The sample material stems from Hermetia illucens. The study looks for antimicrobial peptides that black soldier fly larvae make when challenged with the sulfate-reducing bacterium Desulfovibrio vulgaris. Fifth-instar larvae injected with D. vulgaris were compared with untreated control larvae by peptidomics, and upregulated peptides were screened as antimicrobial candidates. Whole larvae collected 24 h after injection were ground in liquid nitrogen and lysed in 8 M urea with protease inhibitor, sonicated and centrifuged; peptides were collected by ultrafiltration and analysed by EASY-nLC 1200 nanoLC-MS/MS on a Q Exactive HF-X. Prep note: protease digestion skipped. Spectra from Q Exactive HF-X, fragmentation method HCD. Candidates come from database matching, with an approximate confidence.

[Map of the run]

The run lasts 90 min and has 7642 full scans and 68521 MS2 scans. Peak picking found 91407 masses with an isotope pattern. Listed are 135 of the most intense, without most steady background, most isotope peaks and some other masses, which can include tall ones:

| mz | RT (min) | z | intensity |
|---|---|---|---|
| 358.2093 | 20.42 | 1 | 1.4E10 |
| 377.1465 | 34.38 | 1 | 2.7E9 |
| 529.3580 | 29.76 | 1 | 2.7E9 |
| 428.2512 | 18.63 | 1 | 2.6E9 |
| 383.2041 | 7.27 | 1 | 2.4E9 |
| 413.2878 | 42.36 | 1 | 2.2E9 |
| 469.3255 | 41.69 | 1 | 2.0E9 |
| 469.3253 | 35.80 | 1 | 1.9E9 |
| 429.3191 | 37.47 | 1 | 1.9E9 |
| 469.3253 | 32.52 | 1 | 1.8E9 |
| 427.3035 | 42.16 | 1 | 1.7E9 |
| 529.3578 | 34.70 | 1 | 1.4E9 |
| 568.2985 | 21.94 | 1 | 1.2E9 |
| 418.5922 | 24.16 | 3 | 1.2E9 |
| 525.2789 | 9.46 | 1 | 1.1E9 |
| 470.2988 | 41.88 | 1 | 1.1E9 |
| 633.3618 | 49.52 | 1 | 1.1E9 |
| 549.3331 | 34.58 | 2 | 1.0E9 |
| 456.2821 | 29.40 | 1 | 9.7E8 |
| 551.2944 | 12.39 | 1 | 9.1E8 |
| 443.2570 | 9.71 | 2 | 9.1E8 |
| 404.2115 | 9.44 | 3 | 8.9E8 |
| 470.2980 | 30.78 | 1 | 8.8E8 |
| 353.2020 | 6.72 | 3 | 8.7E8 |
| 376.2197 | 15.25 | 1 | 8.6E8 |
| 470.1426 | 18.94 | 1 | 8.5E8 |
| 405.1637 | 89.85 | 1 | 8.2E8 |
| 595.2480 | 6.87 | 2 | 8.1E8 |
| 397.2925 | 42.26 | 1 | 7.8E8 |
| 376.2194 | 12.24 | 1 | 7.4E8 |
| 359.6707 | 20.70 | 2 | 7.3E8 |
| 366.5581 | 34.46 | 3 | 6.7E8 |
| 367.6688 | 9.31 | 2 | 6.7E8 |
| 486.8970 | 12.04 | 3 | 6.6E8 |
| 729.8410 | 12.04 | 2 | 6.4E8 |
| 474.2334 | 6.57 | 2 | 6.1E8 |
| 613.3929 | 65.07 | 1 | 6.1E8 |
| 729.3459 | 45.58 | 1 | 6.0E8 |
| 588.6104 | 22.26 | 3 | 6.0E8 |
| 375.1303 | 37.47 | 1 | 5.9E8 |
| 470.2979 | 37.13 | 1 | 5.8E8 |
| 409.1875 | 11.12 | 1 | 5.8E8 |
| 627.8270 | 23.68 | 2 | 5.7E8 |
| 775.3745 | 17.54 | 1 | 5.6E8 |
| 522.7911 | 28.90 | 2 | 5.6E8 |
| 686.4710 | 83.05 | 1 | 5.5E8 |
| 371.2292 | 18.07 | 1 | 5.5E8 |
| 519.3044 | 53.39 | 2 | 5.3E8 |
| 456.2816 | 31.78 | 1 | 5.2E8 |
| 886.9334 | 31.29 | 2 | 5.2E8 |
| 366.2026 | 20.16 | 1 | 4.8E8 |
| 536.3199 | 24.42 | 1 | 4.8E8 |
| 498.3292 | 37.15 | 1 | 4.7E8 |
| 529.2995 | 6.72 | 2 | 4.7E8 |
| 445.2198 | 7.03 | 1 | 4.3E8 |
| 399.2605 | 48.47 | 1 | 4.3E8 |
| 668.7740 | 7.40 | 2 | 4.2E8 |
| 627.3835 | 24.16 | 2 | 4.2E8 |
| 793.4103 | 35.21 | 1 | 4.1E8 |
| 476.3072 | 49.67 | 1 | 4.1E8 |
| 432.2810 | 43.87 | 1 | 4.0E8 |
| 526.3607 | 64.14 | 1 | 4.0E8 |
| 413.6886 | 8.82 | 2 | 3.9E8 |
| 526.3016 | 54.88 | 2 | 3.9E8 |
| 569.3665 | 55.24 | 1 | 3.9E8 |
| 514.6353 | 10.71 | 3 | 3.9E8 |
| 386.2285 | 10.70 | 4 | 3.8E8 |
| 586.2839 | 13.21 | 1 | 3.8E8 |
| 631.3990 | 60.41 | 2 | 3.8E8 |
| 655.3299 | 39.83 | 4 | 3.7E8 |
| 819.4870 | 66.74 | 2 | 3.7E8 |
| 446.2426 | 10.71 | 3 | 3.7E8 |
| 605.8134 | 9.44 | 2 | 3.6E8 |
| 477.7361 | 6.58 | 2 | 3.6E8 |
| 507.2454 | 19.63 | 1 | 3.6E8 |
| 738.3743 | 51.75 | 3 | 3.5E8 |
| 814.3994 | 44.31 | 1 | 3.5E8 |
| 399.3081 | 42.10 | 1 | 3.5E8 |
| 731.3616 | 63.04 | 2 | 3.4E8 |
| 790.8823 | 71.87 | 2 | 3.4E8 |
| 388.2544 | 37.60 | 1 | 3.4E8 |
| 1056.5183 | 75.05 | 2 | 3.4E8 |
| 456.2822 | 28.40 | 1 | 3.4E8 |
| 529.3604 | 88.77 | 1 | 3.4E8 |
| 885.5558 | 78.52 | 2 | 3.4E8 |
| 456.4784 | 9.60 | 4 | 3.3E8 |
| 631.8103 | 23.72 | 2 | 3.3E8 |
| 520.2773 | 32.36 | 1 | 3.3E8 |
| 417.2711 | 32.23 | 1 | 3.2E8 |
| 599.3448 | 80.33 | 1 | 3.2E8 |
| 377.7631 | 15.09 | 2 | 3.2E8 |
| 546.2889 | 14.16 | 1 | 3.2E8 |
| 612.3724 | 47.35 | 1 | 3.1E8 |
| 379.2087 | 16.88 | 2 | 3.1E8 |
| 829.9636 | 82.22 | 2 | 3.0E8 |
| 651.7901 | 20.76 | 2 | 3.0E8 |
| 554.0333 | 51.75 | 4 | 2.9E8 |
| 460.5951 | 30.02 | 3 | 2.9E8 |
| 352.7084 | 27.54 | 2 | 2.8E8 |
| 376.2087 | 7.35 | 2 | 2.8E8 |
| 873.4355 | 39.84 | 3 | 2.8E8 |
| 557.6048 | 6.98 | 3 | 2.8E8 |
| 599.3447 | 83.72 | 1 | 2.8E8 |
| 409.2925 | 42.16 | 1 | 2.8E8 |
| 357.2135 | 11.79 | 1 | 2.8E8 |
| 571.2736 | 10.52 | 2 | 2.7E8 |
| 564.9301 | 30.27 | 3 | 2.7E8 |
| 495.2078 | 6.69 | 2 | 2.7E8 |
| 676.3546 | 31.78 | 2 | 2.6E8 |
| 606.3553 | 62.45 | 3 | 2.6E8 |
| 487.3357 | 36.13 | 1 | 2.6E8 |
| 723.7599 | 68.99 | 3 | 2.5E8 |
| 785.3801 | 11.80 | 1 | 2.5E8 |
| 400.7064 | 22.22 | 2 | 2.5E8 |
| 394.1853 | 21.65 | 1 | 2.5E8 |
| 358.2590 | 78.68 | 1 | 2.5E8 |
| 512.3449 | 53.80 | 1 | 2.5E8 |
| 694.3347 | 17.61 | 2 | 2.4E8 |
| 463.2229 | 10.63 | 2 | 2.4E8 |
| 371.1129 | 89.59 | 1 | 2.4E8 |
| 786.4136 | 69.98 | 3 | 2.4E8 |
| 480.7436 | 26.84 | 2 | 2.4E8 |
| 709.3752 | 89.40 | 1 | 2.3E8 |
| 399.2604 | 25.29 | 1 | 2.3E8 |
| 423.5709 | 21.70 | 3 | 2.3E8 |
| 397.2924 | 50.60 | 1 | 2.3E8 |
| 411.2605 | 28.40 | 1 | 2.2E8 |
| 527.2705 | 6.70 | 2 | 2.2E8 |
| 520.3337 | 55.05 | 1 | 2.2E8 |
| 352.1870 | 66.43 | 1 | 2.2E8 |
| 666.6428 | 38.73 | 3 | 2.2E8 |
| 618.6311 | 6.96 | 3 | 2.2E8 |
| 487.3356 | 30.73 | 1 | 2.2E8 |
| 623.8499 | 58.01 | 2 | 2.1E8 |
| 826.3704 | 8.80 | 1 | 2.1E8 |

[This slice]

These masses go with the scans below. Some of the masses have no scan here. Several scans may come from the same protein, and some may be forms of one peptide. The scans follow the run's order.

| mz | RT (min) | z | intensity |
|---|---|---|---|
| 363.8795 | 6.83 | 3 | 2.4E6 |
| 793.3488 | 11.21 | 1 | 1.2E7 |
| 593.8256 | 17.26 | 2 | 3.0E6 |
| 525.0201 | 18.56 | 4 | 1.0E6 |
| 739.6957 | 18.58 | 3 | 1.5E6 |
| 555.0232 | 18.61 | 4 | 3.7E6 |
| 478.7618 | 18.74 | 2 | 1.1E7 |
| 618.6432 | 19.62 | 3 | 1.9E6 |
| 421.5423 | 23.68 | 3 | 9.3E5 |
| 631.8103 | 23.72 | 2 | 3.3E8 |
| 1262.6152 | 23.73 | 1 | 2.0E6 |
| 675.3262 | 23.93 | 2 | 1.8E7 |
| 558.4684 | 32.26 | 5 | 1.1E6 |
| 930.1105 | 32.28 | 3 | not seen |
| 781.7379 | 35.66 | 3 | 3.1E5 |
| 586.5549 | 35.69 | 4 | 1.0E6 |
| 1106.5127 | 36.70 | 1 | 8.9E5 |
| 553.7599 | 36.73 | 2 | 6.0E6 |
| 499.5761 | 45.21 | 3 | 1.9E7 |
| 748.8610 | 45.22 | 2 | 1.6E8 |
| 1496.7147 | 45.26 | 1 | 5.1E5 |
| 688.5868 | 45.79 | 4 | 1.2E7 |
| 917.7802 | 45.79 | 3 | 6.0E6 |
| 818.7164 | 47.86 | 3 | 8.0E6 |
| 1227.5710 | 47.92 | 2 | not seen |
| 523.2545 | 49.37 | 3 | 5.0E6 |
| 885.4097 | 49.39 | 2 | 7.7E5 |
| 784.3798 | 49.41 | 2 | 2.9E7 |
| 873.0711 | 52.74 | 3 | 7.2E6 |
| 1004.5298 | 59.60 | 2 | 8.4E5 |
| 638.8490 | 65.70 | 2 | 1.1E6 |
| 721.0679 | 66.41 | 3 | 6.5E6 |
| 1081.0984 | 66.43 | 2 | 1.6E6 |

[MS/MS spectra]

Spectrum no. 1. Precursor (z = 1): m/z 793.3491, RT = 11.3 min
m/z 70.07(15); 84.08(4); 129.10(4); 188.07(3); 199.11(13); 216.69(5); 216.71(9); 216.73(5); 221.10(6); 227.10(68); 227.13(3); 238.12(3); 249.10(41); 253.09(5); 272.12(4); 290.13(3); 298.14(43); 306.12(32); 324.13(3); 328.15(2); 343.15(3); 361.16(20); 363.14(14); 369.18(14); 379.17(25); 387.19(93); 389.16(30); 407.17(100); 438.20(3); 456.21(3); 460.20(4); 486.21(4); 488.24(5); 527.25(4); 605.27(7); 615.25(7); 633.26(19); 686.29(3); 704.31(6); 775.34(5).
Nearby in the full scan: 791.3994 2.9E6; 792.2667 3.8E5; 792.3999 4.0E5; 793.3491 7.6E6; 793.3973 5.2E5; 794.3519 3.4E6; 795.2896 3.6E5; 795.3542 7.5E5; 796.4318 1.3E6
Fragment assignments: y3 +EAA 290.13, y4 +P 387.19, y5 +T 488.24, b2 +(pyro)-QH 249.10, b3 +G 306.12, b4 +T 407.17, b6 +PE 633.26, b7 +A 704.31, y3-H2O 272.12, y4-H2O 369.18, y6-H2O 527.25, b4-H2O 389.16, b5-H2O 486.21, b6-H2O 615.25, b7-H2O 686.29, a2 221.10, a4 379.17, a6 605.27, parent-H2O 775.34, internal TP 199.11, internal PE 227.10, internal PEA 298.14, internal TPE 328.15, Imm-P 70.07
Assignment: (pyro)-QHGTPEAA (0.99)

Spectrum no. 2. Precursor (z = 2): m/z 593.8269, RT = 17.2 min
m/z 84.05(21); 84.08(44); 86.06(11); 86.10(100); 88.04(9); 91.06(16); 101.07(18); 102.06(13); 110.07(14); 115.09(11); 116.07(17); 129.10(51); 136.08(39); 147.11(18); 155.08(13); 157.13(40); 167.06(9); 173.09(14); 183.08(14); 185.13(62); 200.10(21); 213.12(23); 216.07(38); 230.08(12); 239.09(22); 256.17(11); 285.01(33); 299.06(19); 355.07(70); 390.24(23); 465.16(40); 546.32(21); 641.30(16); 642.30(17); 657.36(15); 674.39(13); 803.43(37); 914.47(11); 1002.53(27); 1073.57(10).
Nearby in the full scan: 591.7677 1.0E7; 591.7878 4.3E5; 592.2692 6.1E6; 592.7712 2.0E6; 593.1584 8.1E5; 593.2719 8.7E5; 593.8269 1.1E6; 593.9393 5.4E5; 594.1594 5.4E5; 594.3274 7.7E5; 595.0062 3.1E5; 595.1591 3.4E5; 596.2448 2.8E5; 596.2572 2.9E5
Fragment assignments: y1 +K 147.11, y4 +GSV 390.24, y6 +GV 546.32, y7 +Q 674.39, y8 +E 803.43, y10 +AQ 1002.53, y11 +A 1073.57, b2 +IA 185.13, b3 +A 256.17, y1-H2O 129.10, y7-NH3 657.36, y9-NH3 914.47, a2 157.13, Imm-E-H2O 84.05, Imm-K-NH3 84.08, Imm-L/I 86.10, Imm-Q 101.07, Imm-E 102.06
Assignment: IAAQEQGVGSVK (0.99)

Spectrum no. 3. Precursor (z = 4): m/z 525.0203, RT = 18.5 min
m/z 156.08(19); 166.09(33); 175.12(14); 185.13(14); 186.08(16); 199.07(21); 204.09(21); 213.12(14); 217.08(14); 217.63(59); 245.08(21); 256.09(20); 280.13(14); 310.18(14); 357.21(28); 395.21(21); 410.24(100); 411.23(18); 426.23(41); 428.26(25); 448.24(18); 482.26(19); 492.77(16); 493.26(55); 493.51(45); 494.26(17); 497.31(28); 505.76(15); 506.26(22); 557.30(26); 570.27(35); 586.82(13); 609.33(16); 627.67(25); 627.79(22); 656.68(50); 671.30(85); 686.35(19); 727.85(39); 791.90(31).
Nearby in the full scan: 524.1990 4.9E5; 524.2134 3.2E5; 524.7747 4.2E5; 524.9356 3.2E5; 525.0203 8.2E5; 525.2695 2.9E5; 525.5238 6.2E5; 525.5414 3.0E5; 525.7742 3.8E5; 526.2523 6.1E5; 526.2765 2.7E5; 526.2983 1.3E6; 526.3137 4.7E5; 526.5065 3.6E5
Fragment assignments: y1 +R 175.12, y3 +YG 395.21, y7++ 448.24, y8++ +D 505.76, y9++ +E 570.27, y10++ +D 627.79, y11++ +S 671.30, y12++ +I 727.85, y13++ +K 791.90, y16+++ +GLK 627.67, y17+++ +S 656.68, b2 +(ac)-SS 217.08, b2-H2O 199.07, b3-H2O 256.09
Assignment: (ac)-SSGLKKISDEDRESKYGR (0.99)

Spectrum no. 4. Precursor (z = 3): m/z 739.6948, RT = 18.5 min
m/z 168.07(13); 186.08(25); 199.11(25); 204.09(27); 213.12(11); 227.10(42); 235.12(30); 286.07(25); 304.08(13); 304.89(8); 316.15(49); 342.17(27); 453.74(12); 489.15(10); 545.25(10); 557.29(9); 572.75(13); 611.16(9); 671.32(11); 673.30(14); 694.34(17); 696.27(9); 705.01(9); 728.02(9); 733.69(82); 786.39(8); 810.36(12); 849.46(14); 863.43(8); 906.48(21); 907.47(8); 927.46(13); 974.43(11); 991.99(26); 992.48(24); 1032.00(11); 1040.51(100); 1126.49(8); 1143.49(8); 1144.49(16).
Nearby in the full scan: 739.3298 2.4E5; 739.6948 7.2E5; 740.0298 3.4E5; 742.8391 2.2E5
Fragment assignments: y8 849.46, y9 +G 906.48, y9++ 453.74, y16++ 927.46, y17++ +E 991.99, y18++ +P 1040.51, b2 +HP 235.12, y18-NH3++ 1032.00, parent-H2O+++ 733.69
Assignment: HPEEEREYIQGPGAAYKRS (0.90)

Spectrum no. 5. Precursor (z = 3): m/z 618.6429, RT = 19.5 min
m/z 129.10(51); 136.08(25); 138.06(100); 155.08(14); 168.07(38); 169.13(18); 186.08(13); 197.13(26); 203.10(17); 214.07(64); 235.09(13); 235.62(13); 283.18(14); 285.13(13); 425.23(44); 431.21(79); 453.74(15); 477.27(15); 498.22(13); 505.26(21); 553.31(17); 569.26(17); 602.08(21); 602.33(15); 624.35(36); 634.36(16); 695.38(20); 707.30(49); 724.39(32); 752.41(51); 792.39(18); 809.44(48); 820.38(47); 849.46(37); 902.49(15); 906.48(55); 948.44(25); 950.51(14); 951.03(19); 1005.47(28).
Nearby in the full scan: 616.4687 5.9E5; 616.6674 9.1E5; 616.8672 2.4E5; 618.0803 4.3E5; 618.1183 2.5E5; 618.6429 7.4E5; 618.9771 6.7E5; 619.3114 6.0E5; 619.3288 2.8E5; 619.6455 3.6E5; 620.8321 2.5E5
Compared with scan 4, the neutral mass is about 363.16 Da lighter. Shared peaks include that scan's y8, y9 and y9++.
Fragment assignments: y4 553.31, y5 +A 624.35, y6 +A 695.38, y7 +G 752.41, y8 +P 849.46, y8++ 425.23, y9 +G 906.48, y9++ 453.74, b5 707.30, b6 +I 820.38, b7 +Q 948.44, b8 +G 1005.47, a6 792.39, Imm-Y 136.08
Assignment: EEREYIQGPGAAYKRS (0.99)

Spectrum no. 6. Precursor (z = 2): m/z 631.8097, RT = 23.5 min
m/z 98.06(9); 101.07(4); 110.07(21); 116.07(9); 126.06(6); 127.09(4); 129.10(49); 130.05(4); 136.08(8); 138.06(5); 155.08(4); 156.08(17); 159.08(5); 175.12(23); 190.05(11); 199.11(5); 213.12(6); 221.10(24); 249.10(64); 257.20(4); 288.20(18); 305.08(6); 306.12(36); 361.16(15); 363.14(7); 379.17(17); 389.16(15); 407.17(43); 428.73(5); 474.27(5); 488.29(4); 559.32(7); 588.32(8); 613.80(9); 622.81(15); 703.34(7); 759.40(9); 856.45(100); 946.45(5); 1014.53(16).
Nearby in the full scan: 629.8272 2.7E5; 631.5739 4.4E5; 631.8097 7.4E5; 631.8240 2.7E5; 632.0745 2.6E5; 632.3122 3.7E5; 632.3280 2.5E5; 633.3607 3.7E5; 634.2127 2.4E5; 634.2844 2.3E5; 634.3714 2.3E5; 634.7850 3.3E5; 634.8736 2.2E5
Relative to scan 1, this peptide measures about 469.26 Da heavier. Shared peaks include that scan's b2, b3 and b4. Shifted by that mass: that scan's y3 to 759.40 (y7 here), y4 to 856.45 (y8 here).
Fragment assignments: y1 +R 175.12, y2 +I 288.20, y4 +AE 488.29, y5 +A 559.32, y7 +EA 759.40, y8 +P 856.45, y8++ 428.73, y10 +GT 1014.53, b2 +(pyro)-QH 249.10, b3 +G 306.12, b4 +T 407.17, b4-H2O 389.16, a2 221.10, a4 379.17, parent-H2O++ 622.81, internal GT 159.08, internal TP 199.11, Imm-Q 101.07, Imm-H 110.07
Assignment: (pyro)-QHGTPEAAAEIR (0.99)

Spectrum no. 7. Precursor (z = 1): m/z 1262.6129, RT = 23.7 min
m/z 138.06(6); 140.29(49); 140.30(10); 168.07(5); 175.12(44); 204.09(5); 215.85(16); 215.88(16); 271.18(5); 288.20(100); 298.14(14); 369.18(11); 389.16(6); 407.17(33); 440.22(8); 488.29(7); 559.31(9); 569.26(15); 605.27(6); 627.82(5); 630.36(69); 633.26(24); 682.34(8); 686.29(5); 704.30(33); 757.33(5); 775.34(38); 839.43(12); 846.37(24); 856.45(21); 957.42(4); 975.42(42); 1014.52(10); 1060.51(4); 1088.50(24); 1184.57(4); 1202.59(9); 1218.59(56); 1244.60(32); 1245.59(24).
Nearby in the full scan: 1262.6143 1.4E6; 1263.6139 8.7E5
Same neutral mass as scan 6, at another charge and at about the same time. Recurring here: scan 6's b4, y1, y2, y4, y5, y8 and y10.
Fragment assignments: y1 +R 175.12, y2 +I 288.20, y4 +AE 488.29, y5 +A 559.31, y6 +A 630.36, y8 +PE 856.45, y10 +GT 1014.52, b4 407.17, b6 +PE 633.26, b7 +A 704.30, b8 +A 775.34, b9 +A 846.37, b10 +E 975.42, b11 +I 1088.50, y8-NH3 839.43, b7-H2O 686.29, b8-H2O 757.33, a6 605.27, a11 1060.51, parent-H2O 1244.60, parent-NH3 1245.59, internal PEA 298.14, internal PEAA 369.18, internal PEAAA 440.22, internal PEAAAE 569.26
Assignment: (pyro)-QHGTPEAAAEIR (0.99)

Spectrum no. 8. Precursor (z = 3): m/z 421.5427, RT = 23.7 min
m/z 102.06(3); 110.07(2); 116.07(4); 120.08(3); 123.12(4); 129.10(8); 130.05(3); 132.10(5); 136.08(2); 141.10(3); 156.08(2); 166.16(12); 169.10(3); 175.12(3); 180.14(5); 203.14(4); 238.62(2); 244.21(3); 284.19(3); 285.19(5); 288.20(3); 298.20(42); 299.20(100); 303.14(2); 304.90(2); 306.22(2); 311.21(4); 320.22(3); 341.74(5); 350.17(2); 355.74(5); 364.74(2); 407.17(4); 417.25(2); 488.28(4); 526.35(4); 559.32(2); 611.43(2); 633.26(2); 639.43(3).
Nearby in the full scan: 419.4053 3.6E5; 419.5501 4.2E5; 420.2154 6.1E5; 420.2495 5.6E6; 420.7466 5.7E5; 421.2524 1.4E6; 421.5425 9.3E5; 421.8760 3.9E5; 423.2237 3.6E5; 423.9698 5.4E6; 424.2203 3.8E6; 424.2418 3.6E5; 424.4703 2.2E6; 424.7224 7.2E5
Same neutral mass as scan 7, at another charge and at about the same time. Recurring here: that scan's b4, b6, y1, y2, y4 and y5.
Fragment assignments: y1 +R 175.12, y2 +I 288.20, y3 +E 417.25, y4 +A 488.28, y5 +A 559.32, b4 407.17, b6 +PE 633.26, Imm-E 102.06, Imm-H 110.07
Assignment: (pyro)-QHGTPEAAAEIR (0.90)

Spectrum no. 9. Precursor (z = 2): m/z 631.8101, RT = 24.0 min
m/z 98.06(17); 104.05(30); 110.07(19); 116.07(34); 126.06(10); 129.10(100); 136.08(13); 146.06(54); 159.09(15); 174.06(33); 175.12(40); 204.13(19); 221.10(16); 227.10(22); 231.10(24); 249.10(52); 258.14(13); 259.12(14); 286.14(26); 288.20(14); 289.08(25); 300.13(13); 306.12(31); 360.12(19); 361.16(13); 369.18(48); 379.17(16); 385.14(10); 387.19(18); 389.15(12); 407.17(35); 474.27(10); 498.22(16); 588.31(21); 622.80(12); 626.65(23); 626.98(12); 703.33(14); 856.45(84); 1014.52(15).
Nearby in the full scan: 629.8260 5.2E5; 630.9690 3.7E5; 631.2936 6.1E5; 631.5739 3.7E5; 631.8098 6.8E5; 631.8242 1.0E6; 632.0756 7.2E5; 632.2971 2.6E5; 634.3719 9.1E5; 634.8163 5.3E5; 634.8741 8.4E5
Same neutral mass as scan 7, in a different charge state and at about the same time. Recurring here: scan 7's b4, y1, y2, y8 and y10.
Fragment assignments: y1 +R 175.12, y2 +I 288.20, y8 856.45, y10 +GT 1014.52, b2 +(pyro)-QH 249.10, b3 +G 306.12, b4 +T 407.17, b4-H2O 389.15, b8-H2O++ 379.17, a2 221.10, parent-H2O++ 622.80, internal PEAA 369.18, Imm-H 110.07
Assignment: (pyro)-QHGTPEAAAEIR (0.90)

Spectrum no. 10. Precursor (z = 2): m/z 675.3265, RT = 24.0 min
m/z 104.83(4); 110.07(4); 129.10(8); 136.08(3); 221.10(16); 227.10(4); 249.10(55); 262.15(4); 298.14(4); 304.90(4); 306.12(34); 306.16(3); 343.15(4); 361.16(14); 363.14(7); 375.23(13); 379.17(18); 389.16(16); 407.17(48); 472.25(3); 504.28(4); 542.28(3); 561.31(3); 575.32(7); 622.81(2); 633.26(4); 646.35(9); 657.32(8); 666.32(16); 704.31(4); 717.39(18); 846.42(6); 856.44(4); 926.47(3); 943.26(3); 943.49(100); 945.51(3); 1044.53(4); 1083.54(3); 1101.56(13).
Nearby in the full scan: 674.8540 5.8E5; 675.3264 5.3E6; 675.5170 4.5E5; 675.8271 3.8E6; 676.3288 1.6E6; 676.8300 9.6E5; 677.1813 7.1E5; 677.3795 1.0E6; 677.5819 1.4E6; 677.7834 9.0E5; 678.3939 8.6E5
Compared with scan 8, this peptide measures about 87.03 Da heavier. Recurring here: that scan's b4 and b6. Moved by the same mass: scan 8's y1 to 262.15 (y2 here), y2 to 375.23 (y3 here), y3 to 504.28 (y4 here), y4 to 575.32 (y5 here), y5 to 646.35 (y6 here).
Fragment assignments: y2 +RS 262.15, y3 +I 375.23, y4 +E 504.28, y5 +A 575.32, y6 +A 646.35, y7 +A 717.39, y9 +PE 943.49, y9++ 472.25, y10 +T 1044.53, y11 +G 1101.56, b2 +(pyro)-QH 249.10, b3 +G 306.12, b4 +T 407.17, b6 +PE 633.26, b12++ 622.81, y11-H2O 1083.54, y11-H2O++ 542.28, b4-H2O 389.16, a2 221.10, a4 379.17, parent-H2O++ 666.32, internal PE 227.10, internal PEA 298.14, Imm-H 110.07
Assignment: (pyro)-QHGTPEAAAEIRS (0.99)

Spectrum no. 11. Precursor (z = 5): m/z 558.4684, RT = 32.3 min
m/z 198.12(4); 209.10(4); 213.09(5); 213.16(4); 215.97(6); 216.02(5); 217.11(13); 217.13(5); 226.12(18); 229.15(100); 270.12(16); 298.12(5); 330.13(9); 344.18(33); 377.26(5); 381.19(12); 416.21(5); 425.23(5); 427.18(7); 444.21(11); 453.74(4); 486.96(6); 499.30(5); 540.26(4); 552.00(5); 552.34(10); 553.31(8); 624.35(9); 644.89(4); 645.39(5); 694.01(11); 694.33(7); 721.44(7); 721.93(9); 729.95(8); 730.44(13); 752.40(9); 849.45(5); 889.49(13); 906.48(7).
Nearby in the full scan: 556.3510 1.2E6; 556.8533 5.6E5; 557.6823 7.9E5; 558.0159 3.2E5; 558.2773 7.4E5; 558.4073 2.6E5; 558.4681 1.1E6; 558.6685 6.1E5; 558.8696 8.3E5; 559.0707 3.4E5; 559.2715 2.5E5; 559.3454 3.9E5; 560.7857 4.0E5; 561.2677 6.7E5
Relative to scan 4, this peptide measures about 571.24 Da heavier. Recurring here: scan 4's y8, y9 and y9++.
Fragment assignments: y4 553.31, y5 +A 624.35, y7 +GA 752.40, y8 +P 849.45, y8++ 425.23, y9 +G 906.48, y9++ 453.74, y18+++ 694.01, b2-H2O 298.12
Assignment: EWNAAHPEEEREYIQGPGAAYKRS (0.90)

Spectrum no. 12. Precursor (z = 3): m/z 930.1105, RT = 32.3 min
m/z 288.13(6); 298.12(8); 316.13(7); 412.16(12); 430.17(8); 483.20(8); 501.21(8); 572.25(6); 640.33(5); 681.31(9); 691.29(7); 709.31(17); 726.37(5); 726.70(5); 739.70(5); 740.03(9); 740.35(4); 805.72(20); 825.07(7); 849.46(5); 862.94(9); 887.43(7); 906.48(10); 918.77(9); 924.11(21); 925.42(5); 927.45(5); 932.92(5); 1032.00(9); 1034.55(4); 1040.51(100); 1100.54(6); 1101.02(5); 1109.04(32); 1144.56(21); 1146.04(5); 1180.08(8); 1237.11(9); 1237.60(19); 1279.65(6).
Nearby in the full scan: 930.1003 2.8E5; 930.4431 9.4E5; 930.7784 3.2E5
Against scan 4, this peptide measures about 571.25 Da heavier. Recurring here: that scan's y8, y9, y16++ and y18++.
Fragment assignments: y8 849.46, y9 +G 906.48, y10 +Q 1034.55, y15++ 862.94, y16++ +E 927.45, y18++ +PE 1040.51, y19++ +H 1109.04, y20++ +A 1144.56, y21++ +A 1180.08, y22++ +N 1237.11, y22+++ 825.07, b2 +EW 316.13, b3 +N 430.17, b4 +A 501.21, b5 +A 572.25, b6 +H 709.31, y18-NH3++ 1032.00, y19-NH3++ 1100.54, b2-H2O 298.12, b3-H2O 412.16, b4-H2O 483.20, b6-H2O 691.29, b15-H2O++ 932.92, a2 288.13, a6 681.31, parent-H2O+++ 924.11, y22++ isotope 1237.60
Assignment: EWNAAHPEEEREYIQGPGAAYKRS (0.90)

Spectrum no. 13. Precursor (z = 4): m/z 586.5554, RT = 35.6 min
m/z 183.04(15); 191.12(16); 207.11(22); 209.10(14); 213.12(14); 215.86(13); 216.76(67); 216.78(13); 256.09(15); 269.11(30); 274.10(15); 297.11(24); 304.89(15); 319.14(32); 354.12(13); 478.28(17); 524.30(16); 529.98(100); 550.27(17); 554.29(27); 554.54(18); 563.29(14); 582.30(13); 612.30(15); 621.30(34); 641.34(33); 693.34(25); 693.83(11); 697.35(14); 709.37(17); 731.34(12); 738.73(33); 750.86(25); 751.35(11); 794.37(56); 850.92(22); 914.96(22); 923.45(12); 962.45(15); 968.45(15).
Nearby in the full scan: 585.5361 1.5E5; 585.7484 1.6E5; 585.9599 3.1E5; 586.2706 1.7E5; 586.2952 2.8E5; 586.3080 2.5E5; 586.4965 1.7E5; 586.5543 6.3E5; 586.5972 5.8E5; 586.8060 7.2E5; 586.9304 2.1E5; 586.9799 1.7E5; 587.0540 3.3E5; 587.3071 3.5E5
Compared with scan 3, the neutral mass is about 246.14 Da heavier. Shifted by that mass, divided by the ion's charge: that scan's y3 to 641.34 (y5 here), y9++ to 693.34 (y11++ here), y10++ to 750.86 (y12++ here), y11++ to 794.37 (y13++ here), y12++ to 850.92 (y14++ here).
Fragment assignments: y4 478.28, y5 +Y 641.34, y11++ 693.34, y12++ +D 750.86, y13++ +S 794.37, y14++ +I 850.92, y15++ +K 914.96, y19+++ 738.73, y19++++ 554.29, b3 +(ac)-SSG 274.10, b3-H2O 256.09, parent-NH3++++ 582.30, y19++++ isotope 554.54
Assignment: (ac)-SSGLKKISDEDRESKYGRVF (0.90)

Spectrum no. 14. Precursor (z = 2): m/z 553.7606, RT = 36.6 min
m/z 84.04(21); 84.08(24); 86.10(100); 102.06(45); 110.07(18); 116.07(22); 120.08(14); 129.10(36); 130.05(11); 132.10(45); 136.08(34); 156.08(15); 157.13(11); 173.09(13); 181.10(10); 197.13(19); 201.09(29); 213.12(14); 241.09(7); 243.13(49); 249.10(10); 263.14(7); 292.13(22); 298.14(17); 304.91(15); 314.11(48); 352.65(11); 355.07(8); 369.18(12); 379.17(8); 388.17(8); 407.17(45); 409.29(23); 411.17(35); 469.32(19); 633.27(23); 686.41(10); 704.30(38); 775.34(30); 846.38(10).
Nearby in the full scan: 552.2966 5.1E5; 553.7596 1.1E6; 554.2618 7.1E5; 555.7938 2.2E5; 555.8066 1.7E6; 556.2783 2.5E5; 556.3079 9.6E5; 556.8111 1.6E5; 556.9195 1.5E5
Compared with scan 6, this peptide measures about 156.10 Da lighter. Shared peaks include that scan's b2 and b4. Shifted by that mass: scan 6's y2 to 132.10 (y1 here).
Fragment assignments: y1 +I 132.10, b2 +(pyro)-QH 249.10, b4 +GT 407.17, b6 +PE 633.27, b7 +A 704.30, b7++ 352.65, b8 +A 775.34, b8++ 388.17, b9 +A 846.38, y2-H2O 243.13, b8-H2O++ 379.17, a1 84.04, internal EA-CO 173.09, internal EA 201.09, internal PEA 298.14, internal PEAA 369.18, Imm-L/I 86.10, Imm-E 102.06, Imm-H 110.07
Assignment: (pyro)-QHGTPEAAAEI (0.99)

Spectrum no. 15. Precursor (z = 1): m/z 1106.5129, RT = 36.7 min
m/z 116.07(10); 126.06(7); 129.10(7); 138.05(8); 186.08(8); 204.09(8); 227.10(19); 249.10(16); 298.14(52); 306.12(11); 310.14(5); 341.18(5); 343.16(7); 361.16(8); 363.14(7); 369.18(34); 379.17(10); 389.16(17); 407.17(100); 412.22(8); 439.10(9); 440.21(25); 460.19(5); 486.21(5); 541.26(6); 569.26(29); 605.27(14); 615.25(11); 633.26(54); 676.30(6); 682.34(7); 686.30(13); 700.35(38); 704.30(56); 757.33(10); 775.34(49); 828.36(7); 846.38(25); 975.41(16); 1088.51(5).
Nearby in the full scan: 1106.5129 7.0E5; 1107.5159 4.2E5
Same neutral mass as scan 14, at another charge and at about the same time. Shared peaks include that scan's b2, b4, b6, b7, b8 and b9.
Fragment assignments: y7 700.35, b2 +(pyro)-QH 249.10, b3 +G 306.12, b4 +T 407.17, b6 +PE 633.26, b7 +A 704.30, b8 +A 775.34, b9 +A 846.38, b10 +E 975.41, y7-H2O 682.34, b5-H2O 486.21, b6-H2O 615.25, b7-H2O 686.30, b8-H2O 757.33, b9-H2O 828.36, a4 379.17, a6 605.27, a7 676.30, parent-H2O 1088.51, internal PE 227.10, internal PEA 298.14, internal EAAA 343.16, internal PEAA 369.18, internal PEAAA 440.21, internal PEAAAE 569.26
Assignment: (pyro)-QHGTPEAAAEI (0.99)

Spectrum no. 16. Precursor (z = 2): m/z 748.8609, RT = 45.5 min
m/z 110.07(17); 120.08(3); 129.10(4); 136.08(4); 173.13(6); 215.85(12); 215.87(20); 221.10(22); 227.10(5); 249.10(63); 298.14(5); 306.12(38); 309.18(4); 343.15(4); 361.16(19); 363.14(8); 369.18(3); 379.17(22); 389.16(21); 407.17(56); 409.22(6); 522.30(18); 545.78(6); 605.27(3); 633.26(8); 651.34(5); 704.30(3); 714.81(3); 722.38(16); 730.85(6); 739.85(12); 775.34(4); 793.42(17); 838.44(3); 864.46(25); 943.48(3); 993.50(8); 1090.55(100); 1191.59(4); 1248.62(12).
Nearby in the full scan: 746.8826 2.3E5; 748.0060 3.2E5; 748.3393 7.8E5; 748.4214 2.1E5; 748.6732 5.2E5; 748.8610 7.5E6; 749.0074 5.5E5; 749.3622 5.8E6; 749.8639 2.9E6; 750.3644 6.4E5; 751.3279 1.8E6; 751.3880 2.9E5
Compared with scan 10, the neutral mass is about 147.07 Da heavier. Recurring here: that scan's b2, b3, b4 and b6. Moved by the same mass: scan 10's y2 to 409.22 (y3 here), y3 to 522.30 (y4 here), y4 to 651.34 (y5 here), y5 to 722.38 (y6 here), y6 to 793.42 (y7 here).
Fragment assignments: y3 +RSF 409.22, y4 +I 522.30, y5 +E 651.34, y6 +A 722.38, y7 +A 793.42, y8 +A 864.46, y9 +E 993.50, y10 +P 1090.55, y10++ 545.78, y12 +GT 1248.62, b2 +(pyro)-QH 249.10, b3 +G 306.12, b4 +T 407.17, b6 +PE 633.26, b7 +A 704.30, b8 +A 775.34, b4-H2O 389.16, a2 221.10, a4 379.17, a6 605.27, parent-H2O++ 739.85, internal PE 227.10, internal PEA 298.14, internal PEAA 369.18, Imm-H 110.07, Imm-F 120.08
Assignment: (pyro)-QHGTPEAAAEIRSF (0.99)

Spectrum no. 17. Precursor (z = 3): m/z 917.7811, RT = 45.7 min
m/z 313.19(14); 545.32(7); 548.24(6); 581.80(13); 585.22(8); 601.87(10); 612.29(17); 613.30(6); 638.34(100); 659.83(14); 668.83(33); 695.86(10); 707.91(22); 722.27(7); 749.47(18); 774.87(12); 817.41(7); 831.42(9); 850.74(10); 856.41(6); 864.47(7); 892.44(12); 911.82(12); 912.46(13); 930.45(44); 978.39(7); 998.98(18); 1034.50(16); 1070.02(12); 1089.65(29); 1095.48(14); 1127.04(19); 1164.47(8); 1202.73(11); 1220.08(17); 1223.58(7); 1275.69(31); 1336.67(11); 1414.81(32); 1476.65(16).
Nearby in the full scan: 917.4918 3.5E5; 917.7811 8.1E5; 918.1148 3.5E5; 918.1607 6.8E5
Fragment assignments: y10 1275.69, y10++ 638.34, y11++ +D 695.86, y13++ +QD 817.41, y15++ +PE 930.45, y16++ +H 998.98, y17++ +A 1034.50, y18++ +A 1070.02, y19++ +N 1127.04, y20++ +W 1220.08, y21+++ +Q 856.41, b3 +ALQ 313.19, b5 +WN 613.30, b8 +AAH 892.44, b13 1476.65, b21-H2O++ 1223.58, internal PEQDD 585.22
Assignment: ALQWNAAHPEQDDPQYEINSRRL (0.90)

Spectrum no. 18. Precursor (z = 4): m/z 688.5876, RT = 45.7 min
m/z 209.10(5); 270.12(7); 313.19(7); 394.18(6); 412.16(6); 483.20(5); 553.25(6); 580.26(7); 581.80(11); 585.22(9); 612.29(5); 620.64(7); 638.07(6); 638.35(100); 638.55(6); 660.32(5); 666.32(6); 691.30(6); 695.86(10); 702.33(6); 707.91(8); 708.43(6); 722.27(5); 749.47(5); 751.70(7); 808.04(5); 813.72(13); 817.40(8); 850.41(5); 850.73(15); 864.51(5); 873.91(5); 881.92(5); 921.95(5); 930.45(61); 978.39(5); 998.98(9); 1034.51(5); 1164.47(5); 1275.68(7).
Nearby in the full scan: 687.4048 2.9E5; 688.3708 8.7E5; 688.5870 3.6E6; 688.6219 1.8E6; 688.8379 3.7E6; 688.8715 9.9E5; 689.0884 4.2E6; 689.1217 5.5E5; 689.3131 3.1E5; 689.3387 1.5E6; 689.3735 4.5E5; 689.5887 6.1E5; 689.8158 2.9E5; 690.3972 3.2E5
Same neutral mass as scan 17, at another charge and at about the same time. Shared peaks include that scan's b3, y10, y10++, y11++, y13++, y15++ and y16++.
Fragment assignments: y10 1275.68, y10++ 638.35, y11++ +D 695.86, y13++ +QD 817.40, y14++ +E 881.92, y15++ +P 930.45, y15+++ 620.64, y16++ +H 998.98, y16+++ 666.32, y19+++ +NAA 751.70, y20+++ +W 813.72, b3 +ALQ 313.19, internal AH 209.10, internal NAAH 394.18, internal PEQDD 585.22
Assignment: ALQWNAAHPEQDDPQYEINSRRL (0.90)

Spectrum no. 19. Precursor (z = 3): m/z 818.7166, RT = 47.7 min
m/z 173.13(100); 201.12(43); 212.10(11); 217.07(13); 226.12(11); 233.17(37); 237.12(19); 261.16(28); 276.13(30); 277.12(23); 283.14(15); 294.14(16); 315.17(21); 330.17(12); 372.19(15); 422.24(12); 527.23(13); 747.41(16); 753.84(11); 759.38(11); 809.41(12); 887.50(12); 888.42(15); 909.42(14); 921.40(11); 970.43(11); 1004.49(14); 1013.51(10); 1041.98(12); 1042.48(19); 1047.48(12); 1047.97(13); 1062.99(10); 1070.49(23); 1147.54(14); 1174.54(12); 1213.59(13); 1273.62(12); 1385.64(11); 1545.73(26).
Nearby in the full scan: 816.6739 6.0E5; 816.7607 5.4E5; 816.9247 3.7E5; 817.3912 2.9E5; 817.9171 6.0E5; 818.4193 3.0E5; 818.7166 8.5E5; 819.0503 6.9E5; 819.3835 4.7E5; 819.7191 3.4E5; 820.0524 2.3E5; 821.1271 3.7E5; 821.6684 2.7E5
Fragment assignments: y4 315.17, y5 +G 372.19, y14 1545.73, y19++ 1062.99, b2 +SL 201.12, b3 +E 330.17, b8 909.42, b15++ 921.40, b17++ +IQ 1041.98, b18++ +G 1070.49, b20++ +PG 1147.54, y9-NH3 888.42, b21-NH3++ 1174.54, a2 173.13, internal GPG 212.10, internal PGA 226.12, internal QGP 283.14, b17++ isotope 1042.48
Assignment: SLEWNAAHPEEEREYIQGPGAA (0.90)

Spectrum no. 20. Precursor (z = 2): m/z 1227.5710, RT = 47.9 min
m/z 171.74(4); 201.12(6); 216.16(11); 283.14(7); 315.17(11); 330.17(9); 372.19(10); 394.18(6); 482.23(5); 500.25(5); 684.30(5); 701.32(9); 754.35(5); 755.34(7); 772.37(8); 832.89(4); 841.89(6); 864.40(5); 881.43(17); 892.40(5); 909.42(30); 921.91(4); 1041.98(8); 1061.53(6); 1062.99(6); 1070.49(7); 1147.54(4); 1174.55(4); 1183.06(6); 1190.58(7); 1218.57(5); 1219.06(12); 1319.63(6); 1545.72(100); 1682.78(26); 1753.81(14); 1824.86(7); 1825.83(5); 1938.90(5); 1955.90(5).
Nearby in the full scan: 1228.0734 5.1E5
The same neutral mass as scan 19, at another charge and at about the same time. The peaks in common include scan 19's b8, b17++, b18++, b20++, y4, y5, y14 and y19++.
Fragment assignments: y4 315.17, y5 +G 372.19, y6 +Q 500.25, y10 1061.53, y11 +E 1190.58, y12 +E 1319.63, y14 +PE 1545.72, y15 +H 1682.78, y15++ 841.89, y16 +A 1753.81, y17 +A 1824.86, y18 +N 1938.90, y19++ +W 1062.99, b2 +SL 201.12, b3 +E 330.17, b6 +WNA 701.32, b7 +A 772.37, b8 +H 909.42, b17++ 1041.98, b18++ +G 1070.49, b20++ +PG 1147.54, y15-H2O++ 832.89, b6-NH3 684.30, b7-H2O 754.35, b7-NH3 755.34, b8-NH3 892.40, a8 881.43, parent-H2O++ 1218.57, parent-NH3++ 1219.06, internal QGP 283.14
Assignment: SLEWNAAHPEEEREYIQGPGAA (0.99)

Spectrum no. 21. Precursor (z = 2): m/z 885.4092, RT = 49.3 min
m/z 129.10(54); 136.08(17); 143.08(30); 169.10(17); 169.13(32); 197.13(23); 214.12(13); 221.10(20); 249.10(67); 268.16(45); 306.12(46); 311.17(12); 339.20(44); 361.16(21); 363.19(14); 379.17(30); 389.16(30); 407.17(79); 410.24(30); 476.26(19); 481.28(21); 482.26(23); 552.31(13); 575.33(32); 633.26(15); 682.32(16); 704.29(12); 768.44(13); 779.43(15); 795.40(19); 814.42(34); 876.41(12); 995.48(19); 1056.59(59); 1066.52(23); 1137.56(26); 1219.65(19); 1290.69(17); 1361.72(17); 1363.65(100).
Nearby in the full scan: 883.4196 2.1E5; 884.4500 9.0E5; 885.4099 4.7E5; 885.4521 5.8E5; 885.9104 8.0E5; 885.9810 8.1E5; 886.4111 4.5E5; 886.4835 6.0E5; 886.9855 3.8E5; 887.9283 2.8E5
Relative to scan 16, this peptide measures about 273.10 Da heavier. Shared peaks include scan 16's b2, b3, b4, b6 and b7. Moved by the same mass: scan 16's y3 to 682.32 (y6 here), y4 to 795.40 (y7 here), y6 to 995.48 (y9 here), y7 to 1066.52 (y10 here), y8 to 1137.56 (y11 here).
Fragment assignments: y6 682.32, y7 +I 795.40, y9 +AE 995.48, y10 +A 1066.52, y11 +A 1137.56, y13 +PE 1363.65, b2 +(pyro)-QH 249.10, b3 +G 306.12, b4 +T 407.17, b6 +PE 633.26, b7 +A 704.29, b4-H2O 389.16, b8-H2O++ 379.17, a2 221.10, parent-H2O++ 876.41
Assignment: (pyro)-QHGTPEAAAEIRSFASD (0.99)
Probably mixed in: AAAPVAAYPGHAIVKTSF [z=2] - b2 143.08, b3 214.12, b4 311.17, b5 410.24, b6 481.28, y4 482.26, b7 552.31, y10 1056.59, y11 1219.65, y12 1290.69, y13 1361.72

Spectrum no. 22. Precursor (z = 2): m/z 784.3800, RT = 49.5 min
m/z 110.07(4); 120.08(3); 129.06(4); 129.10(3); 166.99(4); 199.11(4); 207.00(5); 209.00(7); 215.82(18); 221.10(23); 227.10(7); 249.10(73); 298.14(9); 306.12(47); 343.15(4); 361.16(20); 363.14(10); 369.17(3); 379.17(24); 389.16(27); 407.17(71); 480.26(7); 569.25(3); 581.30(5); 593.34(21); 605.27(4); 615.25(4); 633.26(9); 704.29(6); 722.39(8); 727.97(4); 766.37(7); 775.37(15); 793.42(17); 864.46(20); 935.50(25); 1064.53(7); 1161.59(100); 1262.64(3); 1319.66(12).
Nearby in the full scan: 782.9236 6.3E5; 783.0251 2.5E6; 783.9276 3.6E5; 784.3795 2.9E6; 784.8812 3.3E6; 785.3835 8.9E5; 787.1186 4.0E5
Relative to scan 16, this peptide measures about 71.04 Da heavier. The peaks in common include that scan's b2, b3, b4, b6 and b7. Shifted by that mass: scan 16's y3 to 480.26 (y4 here), y4 to 593.34 (y5 here), y5 to 722.39 (y6 here), y6 to 793.42 (y7 here), y7 to 864.46 (y8 here).
Fragment assignments: y4 480.26, y5 +I 593.34, y6 +E 722.39, y7 +A 793.42, y8 +A 864.46, y9 +A 935.50, y10 +E 1064.53, y11 +P 1161.59, y11++ 581.30, y12 +T 1262.64, y13 +G 1319.66, b2 +(pyro)-QH 249.10, b3 +G 306.12, b4 +T 407.17, b6 +PE 633.26, b7 +A 704.29, b4-H2O 389.16, b6-H2O 615.25, a2 221.10, a4 379.17, a6 605.27, parent-H2O++ 775.37, internal TP 199.11, internal PE 227.10, internal PEA 298.14, internal PEAA 369.17, internal PEAAAE 569.25, Imm-H 110.07, Imm-F 120.08
Assignment: (pyro)-QHGTPEAAAEIRSFA (0.99)

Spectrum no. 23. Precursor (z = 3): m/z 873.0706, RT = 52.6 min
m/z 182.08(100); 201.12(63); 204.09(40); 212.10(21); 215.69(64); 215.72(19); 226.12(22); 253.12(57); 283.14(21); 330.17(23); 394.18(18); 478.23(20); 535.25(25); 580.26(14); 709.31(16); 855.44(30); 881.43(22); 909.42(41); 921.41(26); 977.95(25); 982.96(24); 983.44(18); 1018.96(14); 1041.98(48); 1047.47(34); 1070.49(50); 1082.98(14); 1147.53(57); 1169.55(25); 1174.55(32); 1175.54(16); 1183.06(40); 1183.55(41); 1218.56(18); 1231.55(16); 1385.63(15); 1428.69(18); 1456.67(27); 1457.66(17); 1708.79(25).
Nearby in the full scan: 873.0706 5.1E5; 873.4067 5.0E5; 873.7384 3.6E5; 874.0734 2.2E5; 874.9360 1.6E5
Compared with scan 19, this peptide measures about 163.06 Da heavier. Shared peaks include scan 19's b2, b3, b8, b15++, b17++, b18++ and b20++. Shifted by that mass: scan 19's y4 to 478.23 (y5 here), y5 to 535.25 (y6 here), y14 to 1708.79 (y15 here).
Fragment assignments: y1 +Y 182.08, y2 +A 253.12, y5 +PGA 478.23, y6 +G 535.25, y15 1708.79, b2 +SL 201.12, b3 +E 330.17, b8 909.42, b15++ 921.41, b16++ +I 977.95, b17++ +Q 1041.98, b18++ +G 1070.49, b20++ +PG 1147.53, b21++ +A 1183.06, b22++ +A 1218.56, b21-NH3++ 1174.55, a8 881.43, internal GPG 212.10, internal PGA 226.12, internal QGP 283.14
Assignment: SLEWNAAHPEEEREYIQGPGAAY (0.90)

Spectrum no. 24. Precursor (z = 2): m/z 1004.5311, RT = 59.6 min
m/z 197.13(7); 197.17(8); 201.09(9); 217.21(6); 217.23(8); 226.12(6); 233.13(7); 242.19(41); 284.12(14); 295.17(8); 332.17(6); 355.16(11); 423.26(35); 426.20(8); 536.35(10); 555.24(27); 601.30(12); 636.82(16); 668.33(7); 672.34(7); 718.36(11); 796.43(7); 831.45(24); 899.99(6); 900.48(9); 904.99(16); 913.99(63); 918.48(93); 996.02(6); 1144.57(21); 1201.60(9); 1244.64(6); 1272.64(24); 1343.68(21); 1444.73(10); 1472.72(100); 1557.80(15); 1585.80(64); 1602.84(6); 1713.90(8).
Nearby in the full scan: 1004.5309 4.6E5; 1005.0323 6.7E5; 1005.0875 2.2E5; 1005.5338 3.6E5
Fragment assignments: y2 +IY 295.17, y3 +K 423.26, y4 +I 536.35, y16++ 900.48, b6 718.36, b7 +L 831.45, b8 +S 918.48, b10 +PE 1144.57, b11 +G 1201.60, b11++ 601.30, b12 +A 1272.64, b12++ 636.82, b13 +A 1343.68, b13++ 672.34, b14 +E 1472.72, b15 +I 1585.80, b16 +K 1713.90, b17++ +I 913.99, b17-H2O++ 904.99, a12 1244.64, a14 1444.73, a15 1557.80, parent-NH3++ 996.02, internal AE 201.09, internal PQ 226.12, internal IK 242.19, internal PEG 284.12, internal PEGA 355.16, internal PEGAA 426.20, internal PEGAAE 555.24
Assignment: (pyro)-QPPQQRLSPEGAAEIKIY (0.99)

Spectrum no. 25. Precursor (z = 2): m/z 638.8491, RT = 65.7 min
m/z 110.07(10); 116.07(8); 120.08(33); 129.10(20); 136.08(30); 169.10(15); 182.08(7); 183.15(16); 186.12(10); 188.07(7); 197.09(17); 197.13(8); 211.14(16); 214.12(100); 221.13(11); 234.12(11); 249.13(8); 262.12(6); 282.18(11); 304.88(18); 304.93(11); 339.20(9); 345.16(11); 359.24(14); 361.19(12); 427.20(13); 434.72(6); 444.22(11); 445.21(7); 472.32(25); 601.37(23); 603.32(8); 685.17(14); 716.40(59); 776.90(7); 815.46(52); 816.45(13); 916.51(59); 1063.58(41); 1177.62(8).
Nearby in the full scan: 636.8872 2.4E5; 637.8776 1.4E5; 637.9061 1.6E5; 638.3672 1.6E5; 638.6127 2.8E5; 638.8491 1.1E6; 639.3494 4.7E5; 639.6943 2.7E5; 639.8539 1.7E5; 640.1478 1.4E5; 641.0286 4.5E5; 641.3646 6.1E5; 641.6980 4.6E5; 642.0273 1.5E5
Fragment assignments: y3 +RAL 359.24, y4 +I 472.32, y5 +E 601.37, y6 +D 716.40, y7 +V 815.46, y8 +T 916.51, y9 +F 1063.58, y10 +N 1177.62, b2 +VN 214.12, b3 +F 361.19, b2-NH3 197.09, b4-H2O 444.22, b4-NH3 445.21, a2 186.12, internal NF-CO 234.12, internal NF 262.12, Imm-F 120.08
Assignment: VNFTVDEIRAL (0.99)

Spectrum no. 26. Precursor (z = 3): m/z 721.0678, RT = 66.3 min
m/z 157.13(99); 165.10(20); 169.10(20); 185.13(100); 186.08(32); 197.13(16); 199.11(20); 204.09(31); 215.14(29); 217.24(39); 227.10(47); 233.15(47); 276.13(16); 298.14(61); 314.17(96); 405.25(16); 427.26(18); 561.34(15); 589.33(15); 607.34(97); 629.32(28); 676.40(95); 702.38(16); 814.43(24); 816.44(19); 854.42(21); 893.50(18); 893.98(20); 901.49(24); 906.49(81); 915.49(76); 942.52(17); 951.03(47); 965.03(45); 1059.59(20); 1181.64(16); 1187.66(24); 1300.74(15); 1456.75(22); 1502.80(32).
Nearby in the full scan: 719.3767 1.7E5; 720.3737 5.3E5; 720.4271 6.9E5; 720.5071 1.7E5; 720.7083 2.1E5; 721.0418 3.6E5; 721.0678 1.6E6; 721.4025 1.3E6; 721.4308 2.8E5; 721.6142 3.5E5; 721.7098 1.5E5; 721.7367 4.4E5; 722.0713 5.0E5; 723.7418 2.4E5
Fragment assignments: y2 +IT 233.15, b2 +AL 185.13, b3 +E 314.17, b4 +I 427.26, b6 +SD 629.32, b15++ 816.44, b17++ +PT 915.49, b18++ +V 965.03, y2-H2O 215.14, b17-H2O++ 906.49, a2 157.13, internal AP 169.10, internal PT 199.11
Assignment: ALEISDLQKFTGRTAPTVIT (0.90)

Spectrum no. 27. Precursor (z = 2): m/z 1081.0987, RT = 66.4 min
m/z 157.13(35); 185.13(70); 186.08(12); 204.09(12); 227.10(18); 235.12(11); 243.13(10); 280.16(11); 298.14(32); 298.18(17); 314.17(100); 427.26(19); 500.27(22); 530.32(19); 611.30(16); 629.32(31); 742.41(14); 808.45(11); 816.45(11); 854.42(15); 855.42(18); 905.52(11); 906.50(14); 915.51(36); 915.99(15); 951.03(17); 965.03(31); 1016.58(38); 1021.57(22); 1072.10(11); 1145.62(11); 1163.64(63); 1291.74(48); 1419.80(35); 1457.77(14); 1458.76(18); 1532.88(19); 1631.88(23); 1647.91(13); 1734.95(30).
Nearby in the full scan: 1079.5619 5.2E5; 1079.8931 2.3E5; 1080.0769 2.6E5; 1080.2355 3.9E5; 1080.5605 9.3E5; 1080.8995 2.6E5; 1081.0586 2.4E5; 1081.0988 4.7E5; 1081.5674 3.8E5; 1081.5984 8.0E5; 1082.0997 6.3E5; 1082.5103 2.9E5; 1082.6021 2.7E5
The same neutral mass as scan 26, in a different charge state and at about the same time. Recurring here: that scan's b2, b3, b4, b6, b15++ and b18++.
Fragment assignments: y5 530.32, y10 1016.58, y11 +F 1163.64, y12 +K 1291.74, y13 +Q 1419.80, y14 +L 1532.88, y15 +D 1647.91, y16 +S 1734.95, b2 +AL 185.13, b3 +E 314.17, b4 +I 427.26, b6 +SD 629.32, b10 1145.62, b15 1631.88, b15++ 816.45, b18++ +PTV 965.03, b19++ +I 1021.57, b6-H2O 611.30, b17-H2O++ 906.50, a2 157.13, parent-H2O++ 1072.10, internal LE 243.13, internal PTV-H2O 280.16, internal PTV 298.18
Assignment: ALEISDLQKFTGRTAPTVIT (0.99)

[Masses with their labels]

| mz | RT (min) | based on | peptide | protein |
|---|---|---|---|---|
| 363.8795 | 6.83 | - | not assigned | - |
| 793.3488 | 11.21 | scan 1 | (pyro)-QHGTPEAA | Uncharacterized protein (A0A7R8V0P4) |
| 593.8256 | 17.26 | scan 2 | IAAQEQGVGSVK | Uncharacterized protein (A0A7R8V0P4) |
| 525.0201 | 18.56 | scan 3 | (ac)-SSGLKKISDEDRESKYGR | H(+)-transporting two-sector ATPase (A0A411NQB8) |
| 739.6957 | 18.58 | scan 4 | HPEEEREYIQGPGAAYKRS | Uncharacterized protein (A0A7R8V0P4) |
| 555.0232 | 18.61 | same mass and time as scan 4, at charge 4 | HPEEEREYIQGPGAAYKRS | Uncharacterized protein (A0A7R8V0P4) |
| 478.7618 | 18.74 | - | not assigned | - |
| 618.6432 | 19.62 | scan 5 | EEREYIQGPGAAYKRS | Uncharacterized protein (A0A7R8V0P4) |
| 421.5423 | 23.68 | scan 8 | (pyro)-QHGTPEAAAEIR | Uncharacterized protein (A0A7R8V0P4) |
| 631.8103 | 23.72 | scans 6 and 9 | (pyro)-QHGTPEAAAEIR | Uncharacterized protein (A0A7R8V0P4) |
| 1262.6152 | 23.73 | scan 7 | (pyro)-QHGTPEAAAEIR | Uncharacterized protein (A0A7R8V0P4) |
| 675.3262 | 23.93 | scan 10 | (pyro)-QHGTPEAAAEIRS | Uncharacterized protein (A0A7R8V0P4) |
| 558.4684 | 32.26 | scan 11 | EWNAAHPEEEREYIQGPGAAYKRS | Uncharacterized protein (A0A7R8V0P4) |
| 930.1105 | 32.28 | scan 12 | EWNAAHPEEEREYIQGPGAAYKRS | Uncharacterized protein (A0A7R8V0P4) |
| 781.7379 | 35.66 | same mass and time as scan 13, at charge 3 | (ac)-SSGLKKISDEDRESKYGRVF | H(+)-transporting two-sector ATPase (A0A411NQB8) |
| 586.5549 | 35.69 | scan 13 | (ac)-SSGLKKISDEDRESKYGRVF | H(+)-transporting two-sector ATPase (A0A411NQB8) |
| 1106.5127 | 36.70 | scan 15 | (pyro)-QHGTPEAAAEI | Uncharacterized protein (A0A7R8V0P4) |
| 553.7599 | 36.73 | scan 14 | (pyro)-QHGTPEAAAEI | Uncharacterized protein (A0A7R8V0P4) |
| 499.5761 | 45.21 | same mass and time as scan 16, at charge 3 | (pyro)-QHGTPEAAAEIRSF | Uncharacterized protein (A0A7R8V0P4) |
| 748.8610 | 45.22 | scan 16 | (pyro)-QHGTPEAAAEIRSF | Uncharacterized protein (A0A7R8V0P4) |
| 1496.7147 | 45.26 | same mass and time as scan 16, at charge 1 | (pyro)-QHGTPEAAAEIRSF | Uncharacterized protein (A0A7R8V0P4) |
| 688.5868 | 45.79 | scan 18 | ALQWNAAHPEQDDPQYEINSRRL | Pupal cuticle protein Edg-78E (A0A7R8Z068) |
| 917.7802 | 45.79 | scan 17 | ALQWNAAHPEQDDPQYEINSRRL | Pupal cuticle protein Edg-78E (A0A7R8Z068) |
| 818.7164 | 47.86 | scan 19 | SLEWNAAHPEEEREYIQGPGAA | Uncharacterized protein (A0A7R8V0P4) |
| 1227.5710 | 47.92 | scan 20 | SLEWNAAHPEEEREYIQGPGAA | Uncharacterized protein (A0A7R8V0P4) |
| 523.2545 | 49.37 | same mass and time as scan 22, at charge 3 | (pyro)-QHGTPEAAAEIRSFA | Uncharacterized protein (A0A7R8V0P4) |
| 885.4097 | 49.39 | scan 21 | (pyro)-QHGTPEAAAEIRSFASD | Uncharacterized protein (A0A7R8V0P4) |
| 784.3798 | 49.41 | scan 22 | (pyro)-QHGTPEAAAEIRSFA | Uncharacterized protein (A0A7R8V0P4) |
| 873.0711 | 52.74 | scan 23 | SLEWNAAHPEEEREYIQGPGAAY | Uncharacterized protein (A0A7R8V0P4) |
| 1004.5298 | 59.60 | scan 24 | (pyro)-QPPQQRLSPEGAAEIKIY | Pupal cuticle protein Edg-78E (A0A7R8Z068) |
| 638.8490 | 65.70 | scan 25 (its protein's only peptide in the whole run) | VNFTVDEIRAL | Tr-type G domain-containing protein (A0A7R8YUM7) (rests on one peptide) |
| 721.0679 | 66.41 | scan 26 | ALEISDLQKFTGRTAPTVIT | phosphoglucomutase (alpha-D-glucose-1,6-bisphosphate-dependent) (A0A7R8UNN2) |
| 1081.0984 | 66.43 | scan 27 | ALEISDLQKFTGRTAPTVIT | phosphoglucomutase (alpha-D-glucose-1,6-bisphosphate-dependent) (A0A7R8UNN2) |

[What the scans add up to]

- Scans 1, 2, 4, 5, 6, 7, 8, 9, 10, 11, 12, 14, 15, 16, 19, 20, 21, 22 and 23: 13 peptides of Uncharacterized protein (HERILL_LOCUS13162, A0A7R8V0P4). These scans cover residues 17-33, 50-61 and 107-132 of its 132 residues.
- Scans 3 and 13: 2 peptides of H(+)-transporting two-sector ATPase (HERILL_LOCUS10253, A0A411NQB8). These scans cover residues 2-21 of its 615 residues.
- Scans 17, 18 and 24: 2 peptides of Pupal cuticle protein Edg-78E (HERILL_LOCUS13175, A0A7R8Z068). These scans cover residues 18-35 and 109-131 of its 131 residues.